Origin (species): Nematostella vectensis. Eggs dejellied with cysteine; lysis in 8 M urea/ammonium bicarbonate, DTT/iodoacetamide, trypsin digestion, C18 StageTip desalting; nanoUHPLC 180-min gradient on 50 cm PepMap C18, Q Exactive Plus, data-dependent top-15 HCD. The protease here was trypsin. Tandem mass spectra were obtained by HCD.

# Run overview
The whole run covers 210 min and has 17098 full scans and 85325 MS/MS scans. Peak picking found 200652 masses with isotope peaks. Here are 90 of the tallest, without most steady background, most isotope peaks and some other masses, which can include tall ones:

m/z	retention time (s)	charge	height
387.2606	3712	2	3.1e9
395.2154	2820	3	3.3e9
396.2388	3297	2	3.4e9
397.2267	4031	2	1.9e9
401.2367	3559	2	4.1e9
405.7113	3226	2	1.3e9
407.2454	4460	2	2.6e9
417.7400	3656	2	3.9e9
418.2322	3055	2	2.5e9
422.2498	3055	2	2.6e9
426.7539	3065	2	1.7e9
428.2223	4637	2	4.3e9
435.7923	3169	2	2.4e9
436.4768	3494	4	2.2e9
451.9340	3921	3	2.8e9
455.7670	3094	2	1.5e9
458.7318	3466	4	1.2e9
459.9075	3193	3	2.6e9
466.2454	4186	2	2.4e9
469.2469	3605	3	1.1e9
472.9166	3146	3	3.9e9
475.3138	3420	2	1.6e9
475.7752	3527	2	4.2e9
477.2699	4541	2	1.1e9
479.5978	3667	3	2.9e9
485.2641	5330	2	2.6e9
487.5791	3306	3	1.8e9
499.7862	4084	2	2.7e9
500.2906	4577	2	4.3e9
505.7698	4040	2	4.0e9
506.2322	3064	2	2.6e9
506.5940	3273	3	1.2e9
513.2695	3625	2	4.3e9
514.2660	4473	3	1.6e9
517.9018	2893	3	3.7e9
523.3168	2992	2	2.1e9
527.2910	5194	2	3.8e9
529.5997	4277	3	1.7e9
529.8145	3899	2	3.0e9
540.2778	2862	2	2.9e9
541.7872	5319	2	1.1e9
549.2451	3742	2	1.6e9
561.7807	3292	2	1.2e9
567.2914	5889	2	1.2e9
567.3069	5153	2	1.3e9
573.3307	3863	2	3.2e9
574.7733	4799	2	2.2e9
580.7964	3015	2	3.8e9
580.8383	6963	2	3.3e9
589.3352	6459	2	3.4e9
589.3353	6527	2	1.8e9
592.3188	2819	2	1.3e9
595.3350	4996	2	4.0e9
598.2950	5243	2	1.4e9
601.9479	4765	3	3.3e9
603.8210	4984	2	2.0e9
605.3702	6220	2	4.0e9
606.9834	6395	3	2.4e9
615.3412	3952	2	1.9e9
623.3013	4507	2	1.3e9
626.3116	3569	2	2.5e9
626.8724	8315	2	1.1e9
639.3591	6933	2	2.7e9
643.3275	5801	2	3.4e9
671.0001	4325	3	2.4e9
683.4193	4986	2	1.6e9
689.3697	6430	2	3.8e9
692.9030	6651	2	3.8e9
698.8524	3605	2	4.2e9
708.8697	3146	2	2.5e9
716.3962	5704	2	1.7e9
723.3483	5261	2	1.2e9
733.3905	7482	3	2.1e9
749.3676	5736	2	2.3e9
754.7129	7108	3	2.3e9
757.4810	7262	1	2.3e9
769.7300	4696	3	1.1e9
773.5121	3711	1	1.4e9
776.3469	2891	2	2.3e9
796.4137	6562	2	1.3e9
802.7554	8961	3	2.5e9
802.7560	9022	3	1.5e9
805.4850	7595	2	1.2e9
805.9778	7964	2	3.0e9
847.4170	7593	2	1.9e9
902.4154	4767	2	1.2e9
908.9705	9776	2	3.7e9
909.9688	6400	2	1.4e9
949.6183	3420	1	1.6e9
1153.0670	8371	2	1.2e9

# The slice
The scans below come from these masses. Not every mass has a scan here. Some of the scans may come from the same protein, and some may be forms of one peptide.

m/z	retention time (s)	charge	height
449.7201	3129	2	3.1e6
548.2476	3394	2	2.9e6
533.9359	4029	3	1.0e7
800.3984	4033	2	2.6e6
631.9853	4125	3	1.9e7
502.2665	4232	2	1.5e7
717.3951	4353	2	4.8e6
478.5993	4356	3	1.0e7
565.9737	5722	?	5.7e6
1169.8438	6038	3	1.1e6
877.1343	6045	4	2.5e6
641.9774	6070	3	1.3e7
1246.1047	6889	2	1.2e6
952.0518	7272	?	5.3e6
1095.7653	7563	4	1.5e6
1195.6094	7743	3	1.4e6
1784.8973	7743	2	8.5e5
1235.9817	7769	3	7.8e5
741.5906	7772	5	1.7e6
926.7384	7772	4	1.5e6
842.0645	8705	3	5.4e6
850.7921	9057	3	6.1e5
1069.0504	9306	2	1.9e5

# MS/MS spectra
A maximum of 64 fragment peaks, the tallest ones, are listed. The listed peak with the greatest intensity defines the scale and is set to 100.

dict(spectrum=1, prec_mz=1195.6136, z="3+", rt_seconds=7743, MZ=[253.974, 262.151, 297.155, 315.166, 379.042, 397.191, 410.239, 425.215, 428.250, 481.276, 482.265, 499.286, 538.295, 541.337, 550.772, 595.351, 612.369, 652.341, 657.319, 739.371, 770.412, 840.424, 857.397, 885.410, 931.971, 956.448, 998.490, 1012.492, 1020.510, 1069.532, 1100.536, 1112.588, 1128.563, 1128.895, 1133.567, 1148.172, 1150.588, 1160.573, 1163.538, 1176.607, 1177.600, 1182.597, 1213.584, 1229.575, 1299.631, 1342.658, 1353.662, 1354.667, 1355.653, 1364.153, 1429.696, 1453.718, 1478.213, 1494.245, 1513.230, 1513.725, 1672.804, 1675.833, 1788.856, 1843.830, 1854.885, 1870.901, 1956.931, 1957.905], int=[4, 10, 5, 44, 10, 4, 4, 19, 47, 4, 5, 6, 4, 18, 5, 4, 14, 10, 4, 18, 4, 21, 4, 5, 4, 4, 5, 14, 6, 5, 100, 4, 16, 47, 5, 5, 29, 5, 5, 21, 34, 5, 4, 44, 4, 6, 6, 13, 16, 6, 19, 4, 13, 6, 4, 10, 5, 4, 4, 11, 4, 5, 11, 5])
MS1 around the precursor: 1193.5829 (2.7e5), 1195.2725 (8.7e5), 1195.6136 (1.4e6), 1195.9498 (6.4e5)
Best hit: NSLLIAPM[Oxidation]PTASTAQILGNNESIEPYTSNIYSR via the M+3 peak [possible]; alternatively NSLLIAPM[Oxidation]PTASTAQ[Deamidated]ILGNNESIEPYTSNIYSR via the M+2 peak [unlikely]; alternatively NSLLIAPM[Oxidation]PTASTAQILGN[Deamidated]NESIEPYTSNIYSR via the M+2 peak [unlikely]
The extra dalton could be deamidation or an isotope peak.
Source protein: Ribonucleoside-diphosphate reductase (NEMVEDRAFT_v1g158066, A7RFW8), if the peptide is right
Fragment assignments (top candidate): y2 (262.15) | b3-H2O (297.16) | b3 (315.17) | b4-H2O (410.24) | y3 (425.22) | b4 (428.25) | y4 (538.30) | b5 (541.34) | y9++ (550.77) | b6-NH3 (595.35) | b6 (612.37) | y5 (652.34) | y6 (739.37) | y7 (840.42) | y15-NH3++ (885.41) | y9 (1100.54) | y10 (1229.58) | y11 (1342.66) | y25-H2O++ (1354.67) | y12 (1429.70) | y14 (1672.80) | y16 (1843.83) | y17 (1956.93)

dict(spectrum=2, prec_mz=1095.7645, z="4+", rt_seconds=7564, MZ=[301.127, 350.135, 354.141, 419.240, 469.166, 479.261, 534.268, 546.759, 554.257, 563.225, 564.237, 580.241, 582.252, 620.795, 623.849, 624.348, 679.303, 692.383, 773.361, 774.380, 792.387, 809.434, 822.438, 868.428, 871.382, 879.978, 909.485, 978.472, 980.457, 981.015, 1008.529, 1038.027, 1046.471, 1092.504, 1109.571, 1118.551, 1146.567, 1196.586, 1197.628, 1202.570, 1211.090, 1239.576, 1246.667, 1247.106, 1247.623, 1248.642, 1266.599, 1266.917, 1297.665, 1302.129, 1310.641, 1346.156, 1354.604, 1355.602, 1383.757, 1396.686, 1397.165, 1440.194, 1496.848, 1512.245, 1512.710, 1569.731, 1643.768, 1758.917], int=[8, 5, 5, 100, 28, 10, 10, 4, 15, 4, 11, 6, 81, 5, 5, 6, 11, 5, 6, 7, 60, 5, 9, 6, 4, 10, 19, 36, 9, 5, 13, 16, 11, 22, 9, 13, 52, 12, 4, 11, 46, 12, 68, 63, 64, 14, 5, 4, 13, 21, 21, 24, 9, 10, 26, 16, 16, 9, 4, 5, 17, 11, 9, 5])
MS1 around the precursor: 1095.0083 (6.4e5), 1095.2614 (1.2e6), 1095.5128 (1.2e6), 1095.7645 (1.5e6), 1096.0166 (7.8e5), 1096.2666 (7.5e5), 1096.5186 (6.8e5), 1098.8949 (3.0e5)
Best hit: SHEDLPIWNFDGSSTAQAEGC[Carbamidomethyl]NSDVYLHPINIFKDPFR via the M+3 peak [confident]
Source protein: Glutamine synthetase (NEMVEDRAFT_v1g243257, A7S6S5)
Fragment assignments: int. WN (301.13) | b3 (354.14) | y3 (419.24) | b4 (469.17) | y4 (534.27) | b9++ (546.76) | a5 (554.26) | int. WNFD (563.23) | b5-H2O (564.24) | b5 (582.25) | y10++ (623.85) | y10++ isotope (624.35) | b6 (679.30) | y11++ (692.38) | int. PIWNFD (773.36) | b7-H2O (774.38) | b7 (792.39) | y6 (809.43) | y14++ (879.98) | b8 (978.47) | y16++ (981.02) | y17++ (1038.03) | b9 (1092.50) | y19++ (1146.57) | y20-NH3++ (1202.57) | y20++ (1211.09) | b10 (1239.58) | y22-NH3++ (1302.13) | y22++ (1310.64) | y23++ (1346.16) | b11 (1354.60) | b11 isotope (1355.60) | y11 (1383.76) | y24++ (1396.69) | y25++ (1440.19) | y12 (1496.85) | y27++ (1512.25) | y28++ (1569.73)

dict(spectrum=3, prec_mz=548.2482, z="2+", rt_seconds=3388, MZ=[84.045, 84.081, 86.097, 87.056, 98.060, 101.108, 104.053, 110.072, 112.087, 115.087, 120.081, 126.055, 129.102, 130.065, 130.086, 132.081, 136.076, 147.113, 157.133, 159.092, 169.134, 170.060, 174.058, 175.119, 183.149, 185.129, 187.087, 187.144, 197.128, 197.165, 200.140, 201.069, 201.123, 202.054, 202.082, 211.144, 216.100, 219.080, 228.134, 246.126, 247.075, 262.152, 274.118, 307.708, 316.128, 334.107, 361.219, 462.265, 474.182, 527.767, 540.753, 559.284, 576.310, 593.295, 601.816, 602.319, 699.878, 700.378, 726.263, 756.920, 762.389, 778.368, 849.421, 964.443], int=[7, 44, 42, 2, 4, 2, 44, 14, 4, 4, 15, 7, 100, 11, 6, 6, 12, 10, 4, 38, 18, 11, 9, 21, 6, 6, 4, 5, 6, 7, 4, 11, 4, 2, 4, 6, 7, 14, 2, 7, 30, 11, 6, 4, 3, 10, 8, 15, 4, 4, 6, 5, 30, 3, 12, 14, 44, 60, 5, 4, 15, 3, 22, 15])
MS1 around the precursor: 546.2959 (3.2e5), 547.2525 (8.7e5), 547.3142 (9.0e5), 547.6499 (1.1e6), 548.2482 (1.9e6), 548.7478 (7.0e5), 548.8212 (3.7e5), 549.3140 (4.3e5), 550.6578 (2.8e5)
Best hit: MDSWNTVSR [confident]
Source protein: Mitochondrial import inner membrane translocase subunit (NEMVEDRAFT_v1g230807, A7SRZ6)
Fragment assignments: immonium N (87.06) | immonium M (104.05) | immonium R-NH3 (112.09) | immonium W (159.09) | y1 (175.12) | a2 (219.08) | b2 (247.08) | y2 (262.15) | b3 (334.11) | y3 (361.22) | y4 (462.27) | y5-NH3 (559.28) | y5 (576.31) | y6 (762.39) | y7 (849.42) | y8 (964.44)

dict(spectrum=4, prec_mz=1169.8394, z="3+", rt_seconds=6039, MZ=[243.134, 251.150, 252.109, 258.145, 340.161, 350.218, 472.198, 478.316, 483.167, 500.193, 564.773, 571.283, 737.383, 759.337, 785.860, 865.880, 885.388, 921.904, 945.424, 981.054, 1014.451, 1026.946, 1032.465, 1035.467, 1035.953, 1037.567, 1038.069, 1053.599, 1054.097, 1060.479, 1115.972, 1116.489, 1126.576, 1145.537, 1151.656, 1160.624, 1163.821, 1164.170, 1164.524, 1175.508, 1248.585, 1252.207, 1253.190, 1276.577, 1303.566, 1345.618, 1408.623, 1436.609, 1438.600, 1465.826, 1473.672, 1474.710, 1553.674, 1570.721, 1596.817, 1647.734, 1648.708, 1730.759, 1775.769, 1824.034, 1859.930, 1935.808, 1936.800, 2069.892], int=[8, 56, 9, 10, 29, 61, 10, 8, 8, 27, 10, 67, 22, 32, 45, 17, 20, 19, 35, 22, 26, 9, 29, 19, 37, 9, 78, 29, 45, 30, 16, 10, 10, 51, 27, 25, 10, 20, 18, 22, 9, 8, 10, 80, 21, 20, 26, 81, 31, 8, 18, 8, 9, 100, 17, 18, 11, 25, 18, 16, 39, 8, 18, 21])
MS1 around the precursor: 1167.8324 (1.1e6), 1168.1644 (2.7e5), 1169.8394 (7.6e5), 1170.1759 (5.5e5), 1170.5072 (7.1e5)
Best hit: RVEADGMWSLMC[Carbamidomethyl]PNQC[Carbamidomethyl]PGLQDC[Carbamidomethyl]YGEKFEK via the M+2 peak [likely]; alternatively RVEADGMWSLMC[Carbamidomethyl]PN[Deamidated]QC[Carbamidomethyl]PGLQDC[Carbamidomethyl]YGEKFEK via the M+1 peak [unlikely]; alternatively RVEADGMWSLMC[Carbamidomethyl]PNQ[Deamidated]C[Carbamidomethyl]PGLQDC[Carbamidomethyl]YGEKFEK via the M+1 peak [unlikely]
The extra dalton could be deamidation or an isotope peak.
Source protein: Ribonucleoside-diphosphate reductase (NEMVEDRAFT_v1g158066, A7RFW8)
Fragment assignments (top candidate): y2-H2O (258.15) | int. PNQ (340.16) | int. C[Carbamidomethyl]PNQ (500.19) | b5 (571.28) | y6 (737.38) | b7 (759.34) | y13++ (785.86) | y14++ (865.88) | b8 (945.42) | b9-H2O (1014.45) | y17-NH3++ (1026.95) | b9 (1032.47) | y17++ (1035.47) | y8 (1060.48) | b10 (1145.54) | y9 (1175.51) | a11 (1248.59) | b11 (1276.58) | y10 (1303.57) | a12 (1408.62) | b12 (1436.61) | y12 (1473.67) | y13-NH3 (1553.67) | y13 (1570.72) | b14 (1647.73) | y14 (1730.76) | b15 (1775.77) | b16 (1935.81) | b16 isotope (1936.80) | y17 (2069.89)

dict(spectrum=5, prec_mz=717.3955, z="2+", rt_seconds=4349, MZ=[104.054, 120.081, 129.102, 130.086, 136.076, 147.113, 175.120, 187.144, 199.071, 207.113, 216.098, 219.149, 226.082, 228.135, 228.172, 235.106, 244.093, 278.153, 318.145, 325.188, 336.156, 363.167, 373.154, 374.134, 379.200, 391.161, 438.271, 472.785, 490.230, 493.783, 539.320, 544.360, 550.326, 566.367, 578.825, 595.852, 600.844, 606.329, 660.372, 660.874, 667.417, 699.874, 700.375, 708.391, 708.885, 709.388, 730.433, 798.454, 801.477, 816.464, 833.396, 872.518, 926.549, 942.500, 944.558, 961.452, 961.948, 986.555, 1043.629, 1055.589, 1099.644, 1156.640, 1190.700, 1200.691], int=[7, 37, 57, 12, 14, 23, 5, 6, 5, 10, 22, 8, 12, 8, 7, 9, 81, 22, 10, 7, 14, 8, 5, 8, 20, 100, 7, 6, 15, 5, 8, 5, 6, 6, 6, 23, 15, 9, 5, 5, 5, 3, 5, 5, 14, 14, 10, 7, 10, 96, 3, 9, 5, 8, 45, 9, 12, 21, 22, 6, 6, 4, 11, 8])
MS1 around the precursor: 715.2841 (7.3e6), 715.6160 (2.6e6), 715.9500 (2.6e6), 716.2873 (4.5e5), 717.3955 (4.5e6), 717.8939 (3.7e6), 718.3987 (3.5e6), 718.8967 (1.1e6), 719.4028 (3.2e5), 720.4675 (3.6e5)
Best hit: NEFVKPINITMK [confident]
Source protein: Ribonucleoside-diphosphate reductase (NEMVEDRAFT_v1g158066, A7RFW8)
Fragment assignments: immonium M (104.05) | immonium F (120.08) | y1-H2O (129.10) | y1-NH3 (130.09) | y1 (147.11) | a2 (216.10) | b2-H2O (226.08) | int. IN (228.14) | int. VK (228.17) | b2 (244.09) | y2 (278.15) | int. PIN (325.19) | a3 (363.17) | b3-H2O (373.15) | b3-NH3 (374.13) | y3 (379.20) | b3 (391.16) | int. PINI (438.27) | y8++ (472.79) | b4 (490.23) | int. PINIT (539.32) | b10++ (578.83) | y10++ (595.85) | y5 (606.33) | y11++ (660.37) | y11++ isotope (660.87) | precursor-H2O++ (708.39) | precursor-NH3++ (708.89) | precursor-NH3++ isotope (709.39) | y7-H2O (798.45) | y7 (816.46) | y8-H2O (926.55) | b8 (942.50) | y8 (944.56) | y9 (1043.63) | b9 (1055.59) | b10 (1156.64) | y10 (1190.70)
Further peaks fit a co-eluting peptide: AYTINAAWQLRK, 2+, precursor 717.89. Ions: b2 (235.11) | b3 (336.16) | y4 (544.36) | y5 (730.43) | y6 (801.48) | y8 (986.56) | y9 (1099.64) | y10 (1200.69)

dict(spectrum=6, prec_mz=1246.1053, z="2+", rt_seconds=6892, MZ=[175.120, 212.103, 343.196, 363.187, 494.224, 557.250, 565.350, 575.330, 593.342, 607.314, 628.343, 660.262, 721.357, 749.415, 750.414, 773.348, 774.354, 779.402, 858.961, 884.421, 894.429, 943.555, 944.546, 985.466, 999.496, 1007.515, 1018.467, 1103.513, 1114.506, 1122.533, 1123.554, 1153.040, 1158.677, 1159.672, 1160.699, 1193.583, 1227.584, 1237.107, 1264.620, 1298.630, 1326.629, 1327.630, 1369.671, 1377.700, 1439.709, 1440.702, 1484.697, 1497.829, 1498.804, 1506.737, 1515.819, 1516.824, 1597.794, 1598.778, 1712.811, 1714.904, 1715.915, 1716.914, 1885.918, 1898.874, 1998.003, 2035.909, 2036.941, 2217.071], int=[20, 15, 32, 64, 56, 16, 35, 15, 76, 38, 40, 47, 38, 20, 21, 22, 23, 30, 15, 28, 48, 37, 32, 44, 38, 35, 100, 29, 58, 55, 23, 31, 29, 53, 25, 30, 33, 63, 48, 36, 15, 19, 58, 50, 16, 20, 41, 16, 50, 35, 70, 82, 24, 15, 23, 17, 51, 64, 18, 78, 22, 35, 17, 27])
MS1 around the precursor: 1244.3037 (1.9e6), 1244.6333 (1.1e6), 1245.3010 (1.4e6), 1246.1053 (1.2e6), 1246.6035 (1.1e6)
Best hit: VSVGIHGEDIDAAIETYNLMSEK [confident]
Source protein: Ribonucleoside-diphosphate reductase (NEMVEDRAFT_v1g158066, A7RFW8)
Fragment assignments: b4 (343.20) | y3 (363.19) | y4 (494.22) | b6-H2O (575.33) | b6 (593.34) | y5 (607.31) | y6 (721.36) | b8 (779.40) | y7 (884.42) | b9 (894.43) | y8 (985.47) | b19++ (999.50) | b10 (1007.52) | y18++ (1018.47) | y20++ (1103.51) | y9 (1114.51) | b11 (1122.53) | y21++ (1153.04) | b12 (1193.58) | y10 (1227.58) | precursor-H2O++ (1237.11) | b13 (1264.62) | y11 (1298.63) | y12 (1369.67) | b14 (1377.70) | y13 (1484.70) | b15 (1506.74) | y14 (1597.79) | y15 (1712.81) | y17 (1898.87) | b19 (1998.00) | y18 (2035.91)

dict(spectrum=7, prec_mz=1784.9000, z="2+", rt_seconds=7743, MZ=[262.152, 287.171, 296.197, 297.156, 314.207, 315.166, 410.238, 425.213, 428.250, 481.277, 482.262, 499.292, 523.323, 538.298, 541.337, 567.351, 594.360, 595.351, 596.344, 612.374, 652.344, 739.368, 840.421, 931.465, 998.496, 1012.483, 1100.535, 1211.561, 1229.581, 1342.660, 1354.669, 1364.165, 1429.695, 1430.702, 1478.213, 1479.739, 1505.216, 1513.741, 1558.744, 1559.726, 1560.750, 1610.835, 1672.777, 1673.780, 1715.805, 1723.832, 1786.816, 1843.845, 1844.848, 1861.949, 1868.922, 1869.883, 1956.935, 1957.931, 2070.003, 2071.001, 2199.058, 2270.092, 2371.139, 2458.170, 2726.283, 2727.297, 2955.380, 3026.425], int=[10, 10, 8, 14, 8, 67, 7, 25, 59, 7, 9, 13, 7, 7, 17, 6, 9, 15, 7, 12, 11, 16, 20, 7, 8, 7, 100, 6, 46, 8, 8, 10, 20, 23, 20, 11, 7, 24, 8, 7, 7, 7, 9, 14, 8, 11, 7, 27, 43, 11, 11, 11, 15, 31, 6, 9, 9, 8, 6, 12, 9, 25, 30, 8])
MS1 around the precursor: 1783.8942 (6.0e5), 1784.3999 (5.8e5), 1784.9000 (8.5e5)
Best hit: NSLLIAPMPTASTAQ[Deamidated]ILGNNESIEPYTSNIYSR via the M+2 peak [probable]
Source protein: Ribonucleoside-diphosphate reductase (NEMVEDRAFT_v1g158066, A7RFW8)
Fragment assignments: y2 (262.15) | a3 (287.17) | int. SLL-H2O (296.20) | b3-H2O (297.16) | int. SLL (314.21) | b3 (315.17) | b4-H2O (410.24) | y3 (425.21) | b4 (428.25) | b5-H2O (523.32) | y4 (538.30) | b5 (541.34) | b6-H2O (594.36) | b6-NH3 (595.35) | b6 (612.37) | y5 (652.34) | y6 (739.37) | y7 (840.42) | y9 (1100.54) | y10-H2O (1211.56) | y10 (1229.58) | y11 (1342.66) | y25++ (1364.17) | y12 (1429.70) | y12 isotope (1430.70) | y27++ (1478.21) | b15-H2O (1479.74) | y28-NH3++ (1505.22) | y28++ (1513.74) | y13 (1558.74) | b16 (1610.84) | y14 (1672.78) | y14 isotope (1673.78) | y15 (1786.82) | y16 (1843.85) | y16 isotope (1844.85) | y17 (1956.94) | y17 isotope (1957.93) | y18 (2070.00) | y18 isotope (2071.00) | y19 (2199.06) | y20 (2270.09) | y21 (2371.14) | y22 (2458.17) | y25 (2727.30) | y27 (2955.38) | y28 (3026.43)

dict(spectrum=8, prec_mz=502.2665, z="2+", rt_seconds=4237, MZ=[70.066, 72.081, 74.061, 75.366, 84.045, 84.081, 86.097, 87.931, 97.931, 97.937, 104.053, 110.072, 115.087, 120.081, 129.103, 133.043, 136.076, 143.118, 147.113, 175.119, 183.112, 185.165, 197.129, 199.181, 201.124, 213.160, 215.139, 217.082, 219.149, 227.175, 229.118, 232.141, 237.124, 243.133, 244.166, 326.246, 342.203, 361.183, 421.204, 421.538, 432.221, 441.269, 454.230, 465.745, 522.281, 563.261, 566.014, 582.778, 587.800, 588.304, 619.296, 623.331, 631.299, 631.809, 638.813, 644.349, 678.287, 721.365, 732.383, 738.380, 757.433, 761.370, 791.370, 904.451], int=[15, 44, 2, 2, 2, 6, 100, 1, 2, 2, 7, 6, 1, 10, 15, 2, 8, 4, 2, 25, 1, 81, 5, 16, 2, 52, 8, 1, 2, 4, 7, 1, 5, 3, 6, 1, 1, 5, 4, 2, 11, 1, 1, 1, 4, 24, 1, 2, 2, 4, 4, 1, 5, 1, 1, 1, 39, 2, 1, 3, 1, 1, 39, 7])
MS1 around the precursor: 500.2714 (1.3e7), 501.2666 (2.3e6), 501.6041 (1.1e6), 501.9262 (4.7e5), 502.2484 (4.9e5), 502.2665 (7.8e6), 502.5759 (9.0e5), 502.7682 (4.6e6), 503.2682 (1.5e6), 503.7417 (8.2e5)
Best hit: VLIDMAADR [confident]
Source protein: Ribonucleoside-diphosphate reductase (NEMVEDRAFT_v1g158066, A7RFW8)
Fragment assignments: immonium V (72.08) | immonium L/I (86.10) | immonium M (104.05) | y1 (175.12) | a2 (185.17) | int. LI-CO (199.18) | int. ID-CO (201.12) | b2 (213.16) | int. LI (227.18) | int. ID (229.12) | b3 (326.25) | int. LID (342.20) | y3 (361.18) | y4 (432.22) | b4 (441.27) | y5 (563.26) | y6 (678.29) | y7 (791.37) | y8 (904.45)

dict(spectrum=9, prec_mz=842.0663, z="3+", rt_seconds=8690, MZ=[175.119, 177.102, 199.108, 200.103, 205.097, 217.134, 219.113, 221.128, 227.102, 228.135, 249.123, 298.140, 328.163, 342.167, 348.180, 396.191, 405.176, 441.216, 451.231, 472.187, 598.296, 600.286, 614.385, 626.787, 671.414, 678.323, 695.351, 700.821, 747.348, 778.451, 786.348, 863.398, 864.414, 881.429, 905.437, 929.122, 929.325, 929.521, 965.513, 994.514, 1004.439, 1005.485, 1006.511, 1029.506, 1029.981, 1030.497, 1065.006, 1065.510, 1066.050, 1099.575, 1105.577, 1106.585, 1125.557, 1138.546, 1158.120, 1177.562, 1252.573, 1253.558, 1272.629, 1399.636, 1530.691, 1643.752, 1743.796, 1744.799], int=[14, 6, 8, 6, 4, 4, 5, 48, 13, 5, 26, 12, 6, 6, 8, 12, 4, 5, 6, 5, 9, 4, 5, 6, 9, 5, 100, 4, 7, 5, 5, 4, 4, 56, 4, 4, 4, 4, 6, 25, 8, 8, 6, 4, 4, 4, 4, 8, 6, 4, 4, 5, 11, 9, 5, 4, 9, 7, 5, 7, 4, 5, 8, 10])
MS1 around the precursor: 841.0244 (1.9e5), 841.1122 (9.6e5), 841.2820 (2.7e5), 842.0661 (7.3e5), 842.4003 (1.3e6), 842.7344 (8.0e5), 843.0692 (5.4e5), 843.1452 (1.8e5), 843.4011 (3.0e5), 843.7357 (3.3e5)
Best hit: TFFAGEKPGMADFMLWPFFER [confident]
Source protein: Glutathione S-transferase omega (NEMVEDRAFT_v1g210927, A7SEA2)
Fragment assignments: y1 (175.12) | int. FA (219.11) | a2 (221.13) | b2 (249.12) | y5++ (348.18) | b3 (396.19) | int. FAGE (405.18) | y6++ (441.22) | y3 (451.23) | int. PGMAD (472.19) | y4 (598.30) | b12++ (626.79) | y5-NH3 (678.32) | y5 (695.35) | y14-H2O++ (863.40) | y6-NH3 (864.41) | y6 (881.43) | y7 (994.51) | y18++ (1065.01) | y18++ isotope (1065.51) | y8 (1125.56) | y19++ (1138.55) | b12 (1252.57) | y9 (1272.63) | b13 (1399.64) | b14 (1530.69) | b15 (1643.75) | y14 (1743.80) | y14 isotope (1744.80)

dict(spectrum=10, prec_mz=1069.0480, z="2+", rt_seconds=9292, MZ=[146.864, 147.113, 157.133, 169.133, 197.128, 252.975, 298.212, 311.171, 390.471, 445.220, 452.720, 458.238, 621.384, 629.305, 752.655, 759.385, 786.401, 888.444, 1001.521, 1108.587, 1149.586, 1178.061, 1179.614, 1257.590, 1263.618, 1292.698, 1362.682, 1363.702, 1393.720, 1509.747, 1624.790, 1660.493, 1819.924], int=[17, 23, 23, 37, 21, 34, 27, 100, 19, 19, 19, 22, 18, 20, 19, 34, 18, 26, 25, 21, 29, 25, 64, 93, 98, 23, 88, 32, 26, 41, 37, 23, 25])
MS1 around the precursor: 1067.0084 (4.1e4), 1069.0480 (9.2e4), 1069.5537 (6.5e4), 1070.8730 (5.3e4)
Best hit: GLFPVNFVDFIENNAELAK [probable]
Source protein: SH3 domain-containing protein (NEMVEDRAFT_v1g23919, A7SC74)
Fragment assignments: y1 (147.11) | int. PVN (311.17) | int. FPVN (458.24) | y7 (759.39) | y8 (888.44) | y9 (1001.52) | y11 (1263.62) | y12 (1362.68) | y13 (1509.75) | y16 (1819.92)

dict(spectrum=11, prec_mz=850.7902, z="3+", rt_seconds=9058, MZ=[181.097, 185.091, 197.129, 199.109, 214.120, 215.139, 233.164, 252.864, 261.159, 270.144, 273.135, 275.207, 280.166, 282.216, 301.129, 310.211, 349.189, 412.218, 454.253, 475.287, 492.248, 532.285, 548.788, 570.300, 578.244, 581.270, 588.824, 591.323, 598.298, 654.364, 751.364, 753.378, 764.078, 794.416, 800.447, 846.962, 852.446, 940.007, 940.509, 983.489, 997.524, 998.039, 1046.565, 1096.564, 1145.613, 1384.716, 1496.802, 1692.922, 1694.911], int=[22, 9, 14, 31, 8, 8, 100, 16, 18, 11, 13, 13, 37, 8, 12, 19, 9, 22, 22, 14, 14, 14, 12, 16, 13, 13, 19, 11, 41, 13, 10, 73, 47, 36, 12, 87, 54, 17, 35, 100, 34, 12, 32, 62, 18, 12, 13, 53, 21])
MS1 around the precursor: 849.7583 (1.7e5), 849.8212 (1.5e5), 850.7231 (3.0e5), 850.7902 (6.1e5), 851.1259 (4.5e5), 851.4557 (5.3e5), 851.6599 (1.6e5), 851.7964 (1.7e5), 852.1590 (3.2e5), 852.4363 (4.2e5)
Best hit: no reliable match

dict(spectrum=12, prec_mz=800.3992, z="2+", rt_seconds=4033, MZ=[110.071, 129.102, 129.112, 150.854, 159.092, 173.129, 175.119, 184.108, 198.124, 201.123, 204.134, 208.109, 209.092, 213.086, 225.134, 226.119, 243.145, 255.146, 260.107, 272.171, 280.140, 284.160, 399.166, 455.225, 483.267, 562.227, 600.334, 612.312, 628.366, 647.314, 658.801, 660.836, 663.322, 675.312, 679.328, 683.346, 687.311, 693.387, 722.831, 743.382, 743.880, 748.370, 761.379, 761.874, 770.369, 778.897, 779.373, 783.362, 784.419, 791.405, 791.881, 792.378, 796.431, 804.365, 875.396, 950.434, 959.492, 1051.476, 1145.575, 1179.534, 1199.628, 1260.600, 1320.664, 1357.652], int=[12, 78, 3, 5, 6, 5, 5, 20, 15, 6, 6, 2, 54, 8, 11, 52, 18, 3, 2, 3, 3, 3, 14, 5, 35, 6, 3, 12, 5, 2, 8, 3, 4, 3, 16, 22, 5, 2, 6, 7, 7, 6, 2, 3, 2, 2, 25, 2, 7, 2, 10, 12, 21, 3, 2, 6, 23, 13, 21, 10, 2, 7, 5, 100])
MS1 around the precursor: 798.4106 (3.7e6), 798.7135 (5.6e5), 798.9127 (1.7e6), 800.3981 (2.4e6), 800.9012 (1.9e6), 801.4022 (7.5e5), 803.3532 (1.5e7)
Best hit: NKPDWYLAEPNPR [confident]
Source protein: Glutathione S-transferase omega (NEMVEDRAFT_v1g210927, A7SEA2)
Fragment assignments: immonium R (129.11) | immonium W (159.09) | y1 (175.12) | int. PD (213.09) | b2-H2O (225.13) | b2-NH3 (226.12) | b2 (243.15) | y2-NH3 (255.15) | y2 (272.17) | int. PDW (399.17) | b4 (455.23) | y4 (483.27) | int. PDWY (562.23) | y5 (612.31) | int. PDWYL (675.31) | y11++ (679.33) | y6 (683.35) | y12++ (743.38) | y12++ isotope (743.88) | precursor-NH3++ (791.88) | precursor-NH3++ isotope (792.38) | y7 (796.43) | b6 (804.37) | y8 (959.49) | y9 (1145.58) | y10 (1260.60) | y11 (1357.65)

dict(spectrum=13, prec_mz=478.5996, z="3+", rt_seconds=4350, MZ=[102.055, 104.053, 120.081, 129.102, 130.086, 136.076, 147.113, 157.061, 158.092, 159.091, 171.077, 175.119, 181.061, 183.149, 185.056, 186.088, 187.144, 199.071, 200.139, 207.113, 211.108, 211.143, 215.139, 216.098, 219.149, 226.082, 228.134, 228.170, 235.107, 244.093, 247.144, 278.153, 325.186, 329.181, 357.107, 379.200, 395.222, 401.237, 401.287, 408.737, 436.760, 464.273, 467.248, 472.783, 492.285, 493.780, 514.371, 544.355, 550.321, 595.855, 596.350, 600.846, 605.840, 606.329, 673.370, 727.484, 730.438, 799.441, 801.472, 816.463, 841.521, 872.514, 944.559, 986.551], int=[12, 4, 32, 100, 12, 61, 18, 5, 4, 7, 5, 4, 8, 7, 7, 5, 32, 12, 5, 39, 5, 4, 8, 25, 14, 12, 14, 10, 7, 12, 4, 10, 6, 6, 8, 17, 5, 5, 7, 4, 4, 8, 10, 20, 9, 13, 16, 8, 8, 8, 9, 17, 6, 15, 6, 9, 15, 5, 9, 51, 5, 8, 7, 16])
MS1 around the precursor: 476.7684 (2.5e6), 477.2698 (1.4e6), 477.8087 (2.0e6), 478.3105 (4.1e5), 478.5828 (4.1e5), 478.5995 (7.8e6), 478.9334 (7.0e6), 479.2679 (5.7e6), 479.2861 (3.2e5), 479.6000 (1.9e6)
Same neutral mass as scan 5, at another charge and at about the same time. The peaks in common include that scan's y1, y2, y3, y5, y7, y8, y8++ and y10++.
Best hit: NEFVKPINITMK [confident]
Source protein: Ribonucleoside-diphosphate reductase (NEMVEDRAFT_v1g158066, A7RFW8)
Fragment assignments: immonium E (102.06) | immonium M (104.05) | immonium F (120.08) | y1-H2O (129.10) | y1-NH3 (130.09) | y1 (147.11) | a2 (216.10) | b2-H2O (226.08) | b2 (244.09) | y2 (278.15) | int. PIN (325.19) | int. NIT (329.18) | y3 (379.20) | y7++ (408.74) | y8-NH3++ (464.27) | y8++ (472.78) | y4 (492.29) | y10++ (595.86) | y5 (606.33) | y7-NH3 (799.44) | y7 (816.46) | y8 (944.56)
Further peaks fit a co-eluting peptide: AYTINAAWQLRK, 3+, precursor 478.93. Ions: b2 (235.11) | y4 (544.36) | y5 (730.44) | y6 (801.47) | y7 (872.51) | y8 (986.55)

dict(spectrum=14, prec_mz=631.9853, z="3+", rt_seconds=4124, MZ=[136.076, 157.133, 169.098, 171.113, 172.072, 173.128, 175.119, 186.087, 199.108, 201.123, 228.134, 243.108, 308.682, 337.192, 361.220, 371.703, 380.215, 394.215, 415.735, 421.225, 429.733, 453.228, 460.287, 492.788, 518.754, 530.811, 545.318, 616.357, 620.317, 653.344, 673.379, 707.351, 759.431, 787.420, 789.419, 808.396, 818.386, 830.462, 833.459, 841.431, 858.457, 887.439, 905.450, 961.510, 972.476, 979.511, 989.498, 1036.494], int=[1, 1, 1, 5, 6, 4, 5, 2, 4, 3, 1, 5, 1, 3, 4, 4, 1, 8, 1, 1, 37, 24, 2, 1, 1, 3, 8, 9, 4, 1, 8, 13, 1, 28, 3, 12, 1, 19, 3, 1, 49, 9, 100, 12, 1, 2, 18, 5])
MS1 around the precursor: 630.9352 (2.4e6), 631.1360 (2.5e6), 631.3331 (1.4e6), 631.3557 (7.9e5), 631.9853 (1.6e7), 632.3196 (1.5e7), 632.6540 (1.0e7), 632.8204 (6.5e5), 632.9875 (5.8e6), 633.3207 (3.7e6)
Best hit: unassigned

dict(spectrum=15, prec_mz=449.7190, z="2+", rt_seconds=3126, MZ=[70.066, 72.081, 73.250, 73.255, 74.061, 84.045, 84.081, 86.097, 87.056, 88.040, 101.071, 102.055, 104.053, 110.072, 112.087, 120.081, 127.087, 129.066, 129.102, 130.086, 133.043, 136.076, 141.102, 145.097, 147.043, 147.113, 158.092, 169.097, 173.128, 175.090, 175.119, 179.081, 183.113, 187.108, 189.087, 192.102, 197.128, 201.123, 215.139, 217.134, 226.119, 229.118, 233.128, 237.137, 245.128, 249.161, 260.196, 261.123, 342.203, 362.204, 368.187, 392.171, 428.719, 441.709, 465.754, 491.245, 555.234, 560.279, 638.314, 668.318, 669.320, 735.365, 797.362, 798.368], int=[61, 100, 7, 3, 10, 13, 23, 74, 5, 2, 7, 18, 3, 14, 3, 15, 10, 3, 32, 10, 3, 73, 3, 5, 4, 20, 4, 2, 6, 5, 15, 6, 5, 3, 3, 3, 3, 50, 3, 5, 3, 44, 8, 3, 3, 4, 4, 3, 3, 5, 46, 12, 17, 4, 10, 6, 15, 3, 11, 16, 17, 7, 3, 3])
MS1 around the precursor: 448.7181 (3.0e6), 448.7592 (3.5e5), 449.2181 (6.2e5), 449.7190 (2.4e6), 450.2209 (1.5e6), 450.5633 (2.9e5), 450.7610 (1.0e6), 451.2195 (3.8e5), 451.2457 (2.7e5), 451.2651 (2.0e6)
Best hit: YPFESQK [confident]
Source protein: Ribonucleoside-diphosphate reductase (NEMVEDRAFT_v1g158066, A7RFW8)
Fragment assignments: immonium P (70.07) | immonium E-H2O (84.05) | immonium K-NH3 (84.08) | immonium Q (101.07) | immonium E (102.06) | immonium F (120.08) | y1-H2O (129.10) | y1-NH3 (130.09) | immonium Y (136.08) | y1 (147.11) | a2 (233.13) | b2 (261.12) | y3 (362.20) | y6++ (368.19) | y4 (491.25) | y5 (638.31) | y6 (735.37)

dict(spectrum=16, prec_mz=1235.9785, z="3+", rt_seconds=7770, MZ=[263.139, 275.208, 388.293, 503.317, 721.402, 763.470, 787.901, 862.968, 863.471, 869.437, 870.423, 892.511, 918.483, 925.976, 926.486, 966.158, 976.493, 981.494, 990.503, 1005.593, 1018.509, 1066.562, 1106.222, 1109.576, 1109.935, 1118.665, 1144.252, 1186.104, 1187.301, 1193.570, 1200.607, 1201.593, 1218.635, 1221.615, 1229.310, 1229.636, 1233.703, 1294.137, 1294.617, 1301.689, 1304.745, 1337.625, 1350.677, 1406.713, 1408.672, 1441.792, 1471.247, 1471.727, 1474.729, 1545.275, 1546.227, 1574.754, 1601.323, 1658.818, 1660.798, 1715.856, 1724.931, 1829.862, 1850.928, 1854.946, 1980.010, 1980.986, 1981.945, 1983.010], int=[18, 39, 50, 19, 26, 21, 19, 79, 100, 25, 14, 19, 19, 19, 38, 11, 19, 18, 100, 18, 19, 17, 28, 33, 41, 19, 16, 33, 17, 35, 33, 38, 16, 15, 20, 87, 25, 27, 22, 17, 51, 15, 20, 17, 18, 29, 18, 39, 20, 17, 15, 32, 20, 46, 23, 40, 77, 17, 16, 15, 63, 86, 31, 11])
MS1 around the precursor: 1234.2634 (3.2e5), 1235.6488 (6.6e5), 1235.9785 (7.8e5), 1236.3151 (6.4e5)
Best hit: YVDQGGNKRPGAFAIYLEPWHADILEFLDLKK via the M+2 peak [confident]
Source protein: Ribonucleoside-diphosphate reductase (NEMVEDRAFT_v1g158066, A7RFW8)
Fragment assignments: b2 (263.14) | y2 (275.21) | y3 (388.29) | y4 (503.32) | y12++ (721.40) | y6 (763.47) | b15++ (787.90) | y14++ (862.97) | y14++ isotope (863.47) | b16++ (869.44) | y7 (892.51) | y15-H2O++ (918.48) | b17++ (925.98) | b17++ isotope (926.49) | b18-H2O++ (981.49) | b18++ (990.50) | y8 (1005.59) | b9 (1018.51) | y9 (1118.67) | b21++ (1200.61) | precursor-H2O+++ (1229.31) | precursor-NH3+++ (1229.64) | y10 (1233.70) | y11 (1304.75) | b25++ (1406.71) | y12 (1441.79) | b26++ (1471.25) | b28++ (1601.32) | b29++ (1658.82) | y14 (1724.93) | b17 (1850.93) | b18 (1980.01)

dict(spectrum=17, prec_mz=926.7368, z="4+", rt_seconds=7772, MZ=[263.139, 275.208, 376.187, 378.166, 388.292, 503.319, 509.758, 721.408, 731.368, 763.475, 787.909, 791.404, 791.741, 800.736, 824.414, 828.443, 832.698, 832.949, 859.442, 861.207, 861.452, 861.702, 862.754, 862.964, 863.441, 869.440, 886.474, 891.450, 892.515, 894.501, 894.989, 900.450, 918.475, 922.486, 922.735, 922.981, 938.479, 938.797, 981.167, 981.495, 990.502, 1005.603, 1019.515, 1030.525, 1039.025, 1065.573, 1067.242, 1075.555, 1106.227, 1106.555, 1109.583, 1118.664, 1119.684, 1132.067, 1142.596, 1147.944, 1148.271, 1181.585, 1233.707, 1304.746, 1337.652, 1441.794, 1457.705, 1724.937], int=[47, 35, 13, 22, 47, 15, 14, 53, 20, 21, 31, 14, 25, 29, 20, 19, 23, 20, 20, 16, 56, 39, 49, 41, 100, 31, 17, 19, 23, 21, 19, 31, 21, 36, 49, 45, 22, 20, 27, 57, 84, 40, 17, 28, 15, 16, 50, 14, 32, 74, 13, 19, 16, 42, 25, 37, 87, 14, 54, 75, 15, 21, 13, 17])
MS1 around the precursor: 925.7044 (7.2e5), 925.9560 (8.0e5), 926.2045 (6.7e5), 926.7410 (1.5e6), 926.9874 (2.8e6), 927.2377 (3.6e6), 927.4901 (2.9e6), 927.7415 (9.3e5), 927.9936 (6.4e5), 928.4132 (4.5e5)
Best hit: YVDQGGNKRPGAFAIYLEPWHADILEFLDLKK [confident]
Source protein: Ribonucleoside-diphosphate reductase (NEMVEDRAFT_v1g158066, A7RFW8)
Fragment assignments: b2 (263.14) | y2 (275.21) | int. FLD (376.19) | b3 (378.17) | y3 (388.29) | y4 (503.32) | b9++ (509.76) | y12++ (721.41) | b14++ (731.37) | y6 (763.48) | b15++ (787.91) | b21+++ (800.74) | b22+++ (824.41) | y30++++ (861.21) | y30++++ isotope (861.45) | y30++++ 2nd isotope (861.70) | b23+++ (862.75) | y14++ (862.96) | b16++ (869.44) | y7 (892.52) | b24+++ (900.45) | precursor-NH3++++ (922.49) | precursor-NH3++++ isotope (922.74) | precursor-NH3++++ 2nd isotope (922.98) | b26+++ (981.17) | b18-H2O++ (981.50) | b18++ (990.50) | y8 (1005.60) | b19-NH3++ (1030.53) | b19++ (1039.03) | y17++ (1065.57) | b29+++ (1106.23) | b29+++ isotope (1106.56) | y29+++ (1109.58) | b20++ (1132.07) | y30+++ (1147.94) | y30+++ isotope (1148.27) | y10 (1233.71) | y11 (1304.75) | y12 (1441.79) | y14 (1724.94)

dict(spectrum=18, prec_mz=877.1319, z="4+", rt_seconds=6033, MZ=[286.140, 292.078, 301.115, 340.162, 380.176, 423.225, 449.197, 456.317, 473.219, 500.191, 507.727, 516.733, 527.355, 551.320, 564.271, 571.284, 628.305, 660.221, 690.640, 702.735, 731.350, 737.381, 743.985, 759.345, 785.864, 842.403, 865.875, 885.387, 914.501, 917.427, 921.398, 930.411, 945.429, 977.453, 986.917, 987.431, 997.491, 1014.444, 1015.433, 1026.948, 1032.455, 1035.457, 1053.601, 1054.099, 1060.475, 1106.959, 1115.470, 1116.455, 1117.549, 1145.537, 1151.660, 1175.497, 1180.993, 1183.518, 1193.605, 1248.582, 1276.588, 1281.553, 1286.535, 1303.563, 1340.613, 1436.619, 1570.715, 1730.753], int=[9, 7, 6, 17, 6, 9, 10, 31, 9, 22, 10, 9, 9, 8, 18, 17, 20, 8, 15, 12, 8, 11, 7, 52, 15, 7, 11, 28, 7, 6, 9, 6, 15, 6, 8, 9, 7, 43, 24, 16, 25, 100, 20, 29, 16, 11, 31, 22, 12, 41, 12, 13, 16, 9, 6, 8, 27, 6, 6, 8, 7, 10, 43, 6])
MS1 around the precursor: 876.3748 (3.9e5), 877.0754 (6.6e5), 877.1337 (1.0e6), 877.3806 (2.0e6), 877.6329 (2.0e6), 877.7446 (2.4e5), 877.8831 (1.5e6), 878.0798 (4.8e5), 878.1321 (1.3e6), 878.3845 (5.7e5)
Best hit: RVEADGMWSLMC[Carbamidomethyl]PNQC[Carbamidomethyl]PGLQDC[Carbamidomethyl]YGEKFEK [confident]
Source protein: Ribonucleoside-diphosphate reductase (NEMVEDRAFT_v1g158066, A7RFW8)
Fragment assignments: int. MC[Carbamidomethyl] (292.08) | int. PNQ (340.16) | b7++ (380.18) | y3 (423.23) | b8++ (473.22) | int. C[Carbamidomethyl]PNQ (500.19) | b9-H2O++ (507.73) | b9++ (516.73) | y4 (551.32) | b10-H2O++ (564.27) | b5 (571.28) | b6 (628.31) | y17+++ (690.64) | a7 (731.35) | y6 (737.38) | y18+++ (743.99) | b7 (759.35) | y13++ (785.86) | y14++ (865.88) | a8 (917.43) | y15-NH3++ (921.40) | b8 (945.43) | b9-H2O (1014.44) | b9-NH3 (1015.43) | y17-NH3++ (1026.95) | b9 (1032.46) | y17++ (1035.46) | y8 (1060.48) | y18-NH3++ (1106.96) | y18++ (1115.47) | a10 (1117.55) | b10 (1145.54) | y9 (1175.50) | y19++ (1180.99) | a11 (1248.58) | b11 (1276.59) | y10-NH3 (1286.54) | y10 (1303.56) | b12 (1436.62) | y13 (1570.72) | y14 (1730.75)

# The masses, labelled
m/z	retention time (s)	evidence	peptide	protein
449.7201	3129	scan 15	YPFESQK	Ribonucleoside-diphosphate reductase (A7RFW8)
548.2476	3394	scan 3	MDSWNTVSR	Mitochondrial import inner membrane translocase subunit (A7SRZ6)
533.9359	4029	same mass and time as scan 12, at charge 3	NKPDWYLAEPNPR	Glutathione S-transferase omega (A7SEA2)
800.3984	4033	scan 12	NKPDWYLAEPNPR	Glutathione S-transferase omega (A7SEA2)
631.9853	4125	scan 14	not assigned	-
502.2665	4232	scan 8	VLIDMAADR	Ribonucleoside-diphosphate reductase (A7RFW8)
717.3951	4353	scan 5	NEFVKPINITMK	Ribonucleoside-diphosphate reductase (A7RFW8)
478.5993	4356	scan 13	NEFVKPINITMK	Ribonucleoside-diphosphate reductase (A7RFW8)
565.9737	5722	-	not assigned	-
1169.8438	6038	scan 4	RVEADGMWSLMC[Carbamidomethyl]PNQC[Carbamidomethyl]PGLQDC[Carbamidomethyl]YGEKFEK via the M+2 peak (uncertain)	Ribonucleoside-diphosphate reductase (A7RFW8)
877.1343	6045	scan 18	RVEADGMWSLMC[Carbamidomethyl]PNQC[Carbamidomethyl]PGLQDC[Carbamidomethyl]YGEKFEK	Ribonucleoside-diphosphate reductase (A7RFW8)
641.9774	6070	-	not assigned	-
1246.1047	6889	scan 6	VSVGIHGEDIDAAIETYNLMSEK	Ribonucleoside-diphosphate reductase (A7RFW8)
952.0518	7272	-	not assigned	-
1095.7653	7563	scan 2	SHEDLPIWNFDGSSTAQAEGC[Carbamidomethyl]NSDVYLHPINIFKDPFR via the M+3 peak	Glutamine synthetase (A7S6S5)
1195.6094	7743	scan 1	NSLLIAPM[Oxidation]PTASTAQILGNNESIEPYTSNIYSR via the M+3 peak (only a guess)	Ribonucleoside-diphosphate reductase (A7RFW8), if the peptide is right
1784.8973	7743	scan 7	NSLLIAPMPTASTAQ[Deamidated]ILGNNESIEPYTSNIYSR via the M+2 peak	Ribonucleoside-diphosphate reductase (A7RFW8)
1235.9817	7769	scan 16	YVDQGGNKRPGAFAIYLEPWHADILEFLDLKK via the M+2 peak	Ribonucleoside-diphosphate reductase (A7RFW8)
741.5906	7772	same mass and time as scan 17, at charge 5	YVDQGGNKRPGAFAIYLEPWHADILEFLDLKK	Ribonucleoside-diphosphate reductase (A7RFW8)
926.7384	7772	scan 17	YVDQGGNKRPGAFAIYLEPWHADILEFLDLKK	Ribonucleoside-diphosphate reductase (A7RFW8)
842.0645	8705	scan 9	TFFAGEKPGMADFMLWPFFER	Glutathione S-transferase omega (A7SEA2)
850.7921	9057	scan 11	not assigned	-
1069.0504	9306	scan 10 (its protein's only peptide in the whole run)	GLFPVNFVDFIENNAELAK	SH3 domain-containing protein (A7SC74) (rests on one peptide)

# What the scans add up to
- Scans 4, 5, 6, 7, 8, 13, 15, 16, 17 and 18: 7 peptides of Ribonucleoside-diphosphate reductase (NEMVEDRAFT_v1g158066, A7RFW8). These scans cover residues 41-52, 184-206, 295-326, 351-379, 530-536, 608-640 and 703-711 of its 810 residues. Scan 1 may belong here too.
- Scans 9 and 12: 2 peptides of Glutathione S-transferase omega (NEMVEDRAFT_v1g210927, A7SEA2). These scans cover residues 53-65 and 197-217 of its 277 residues.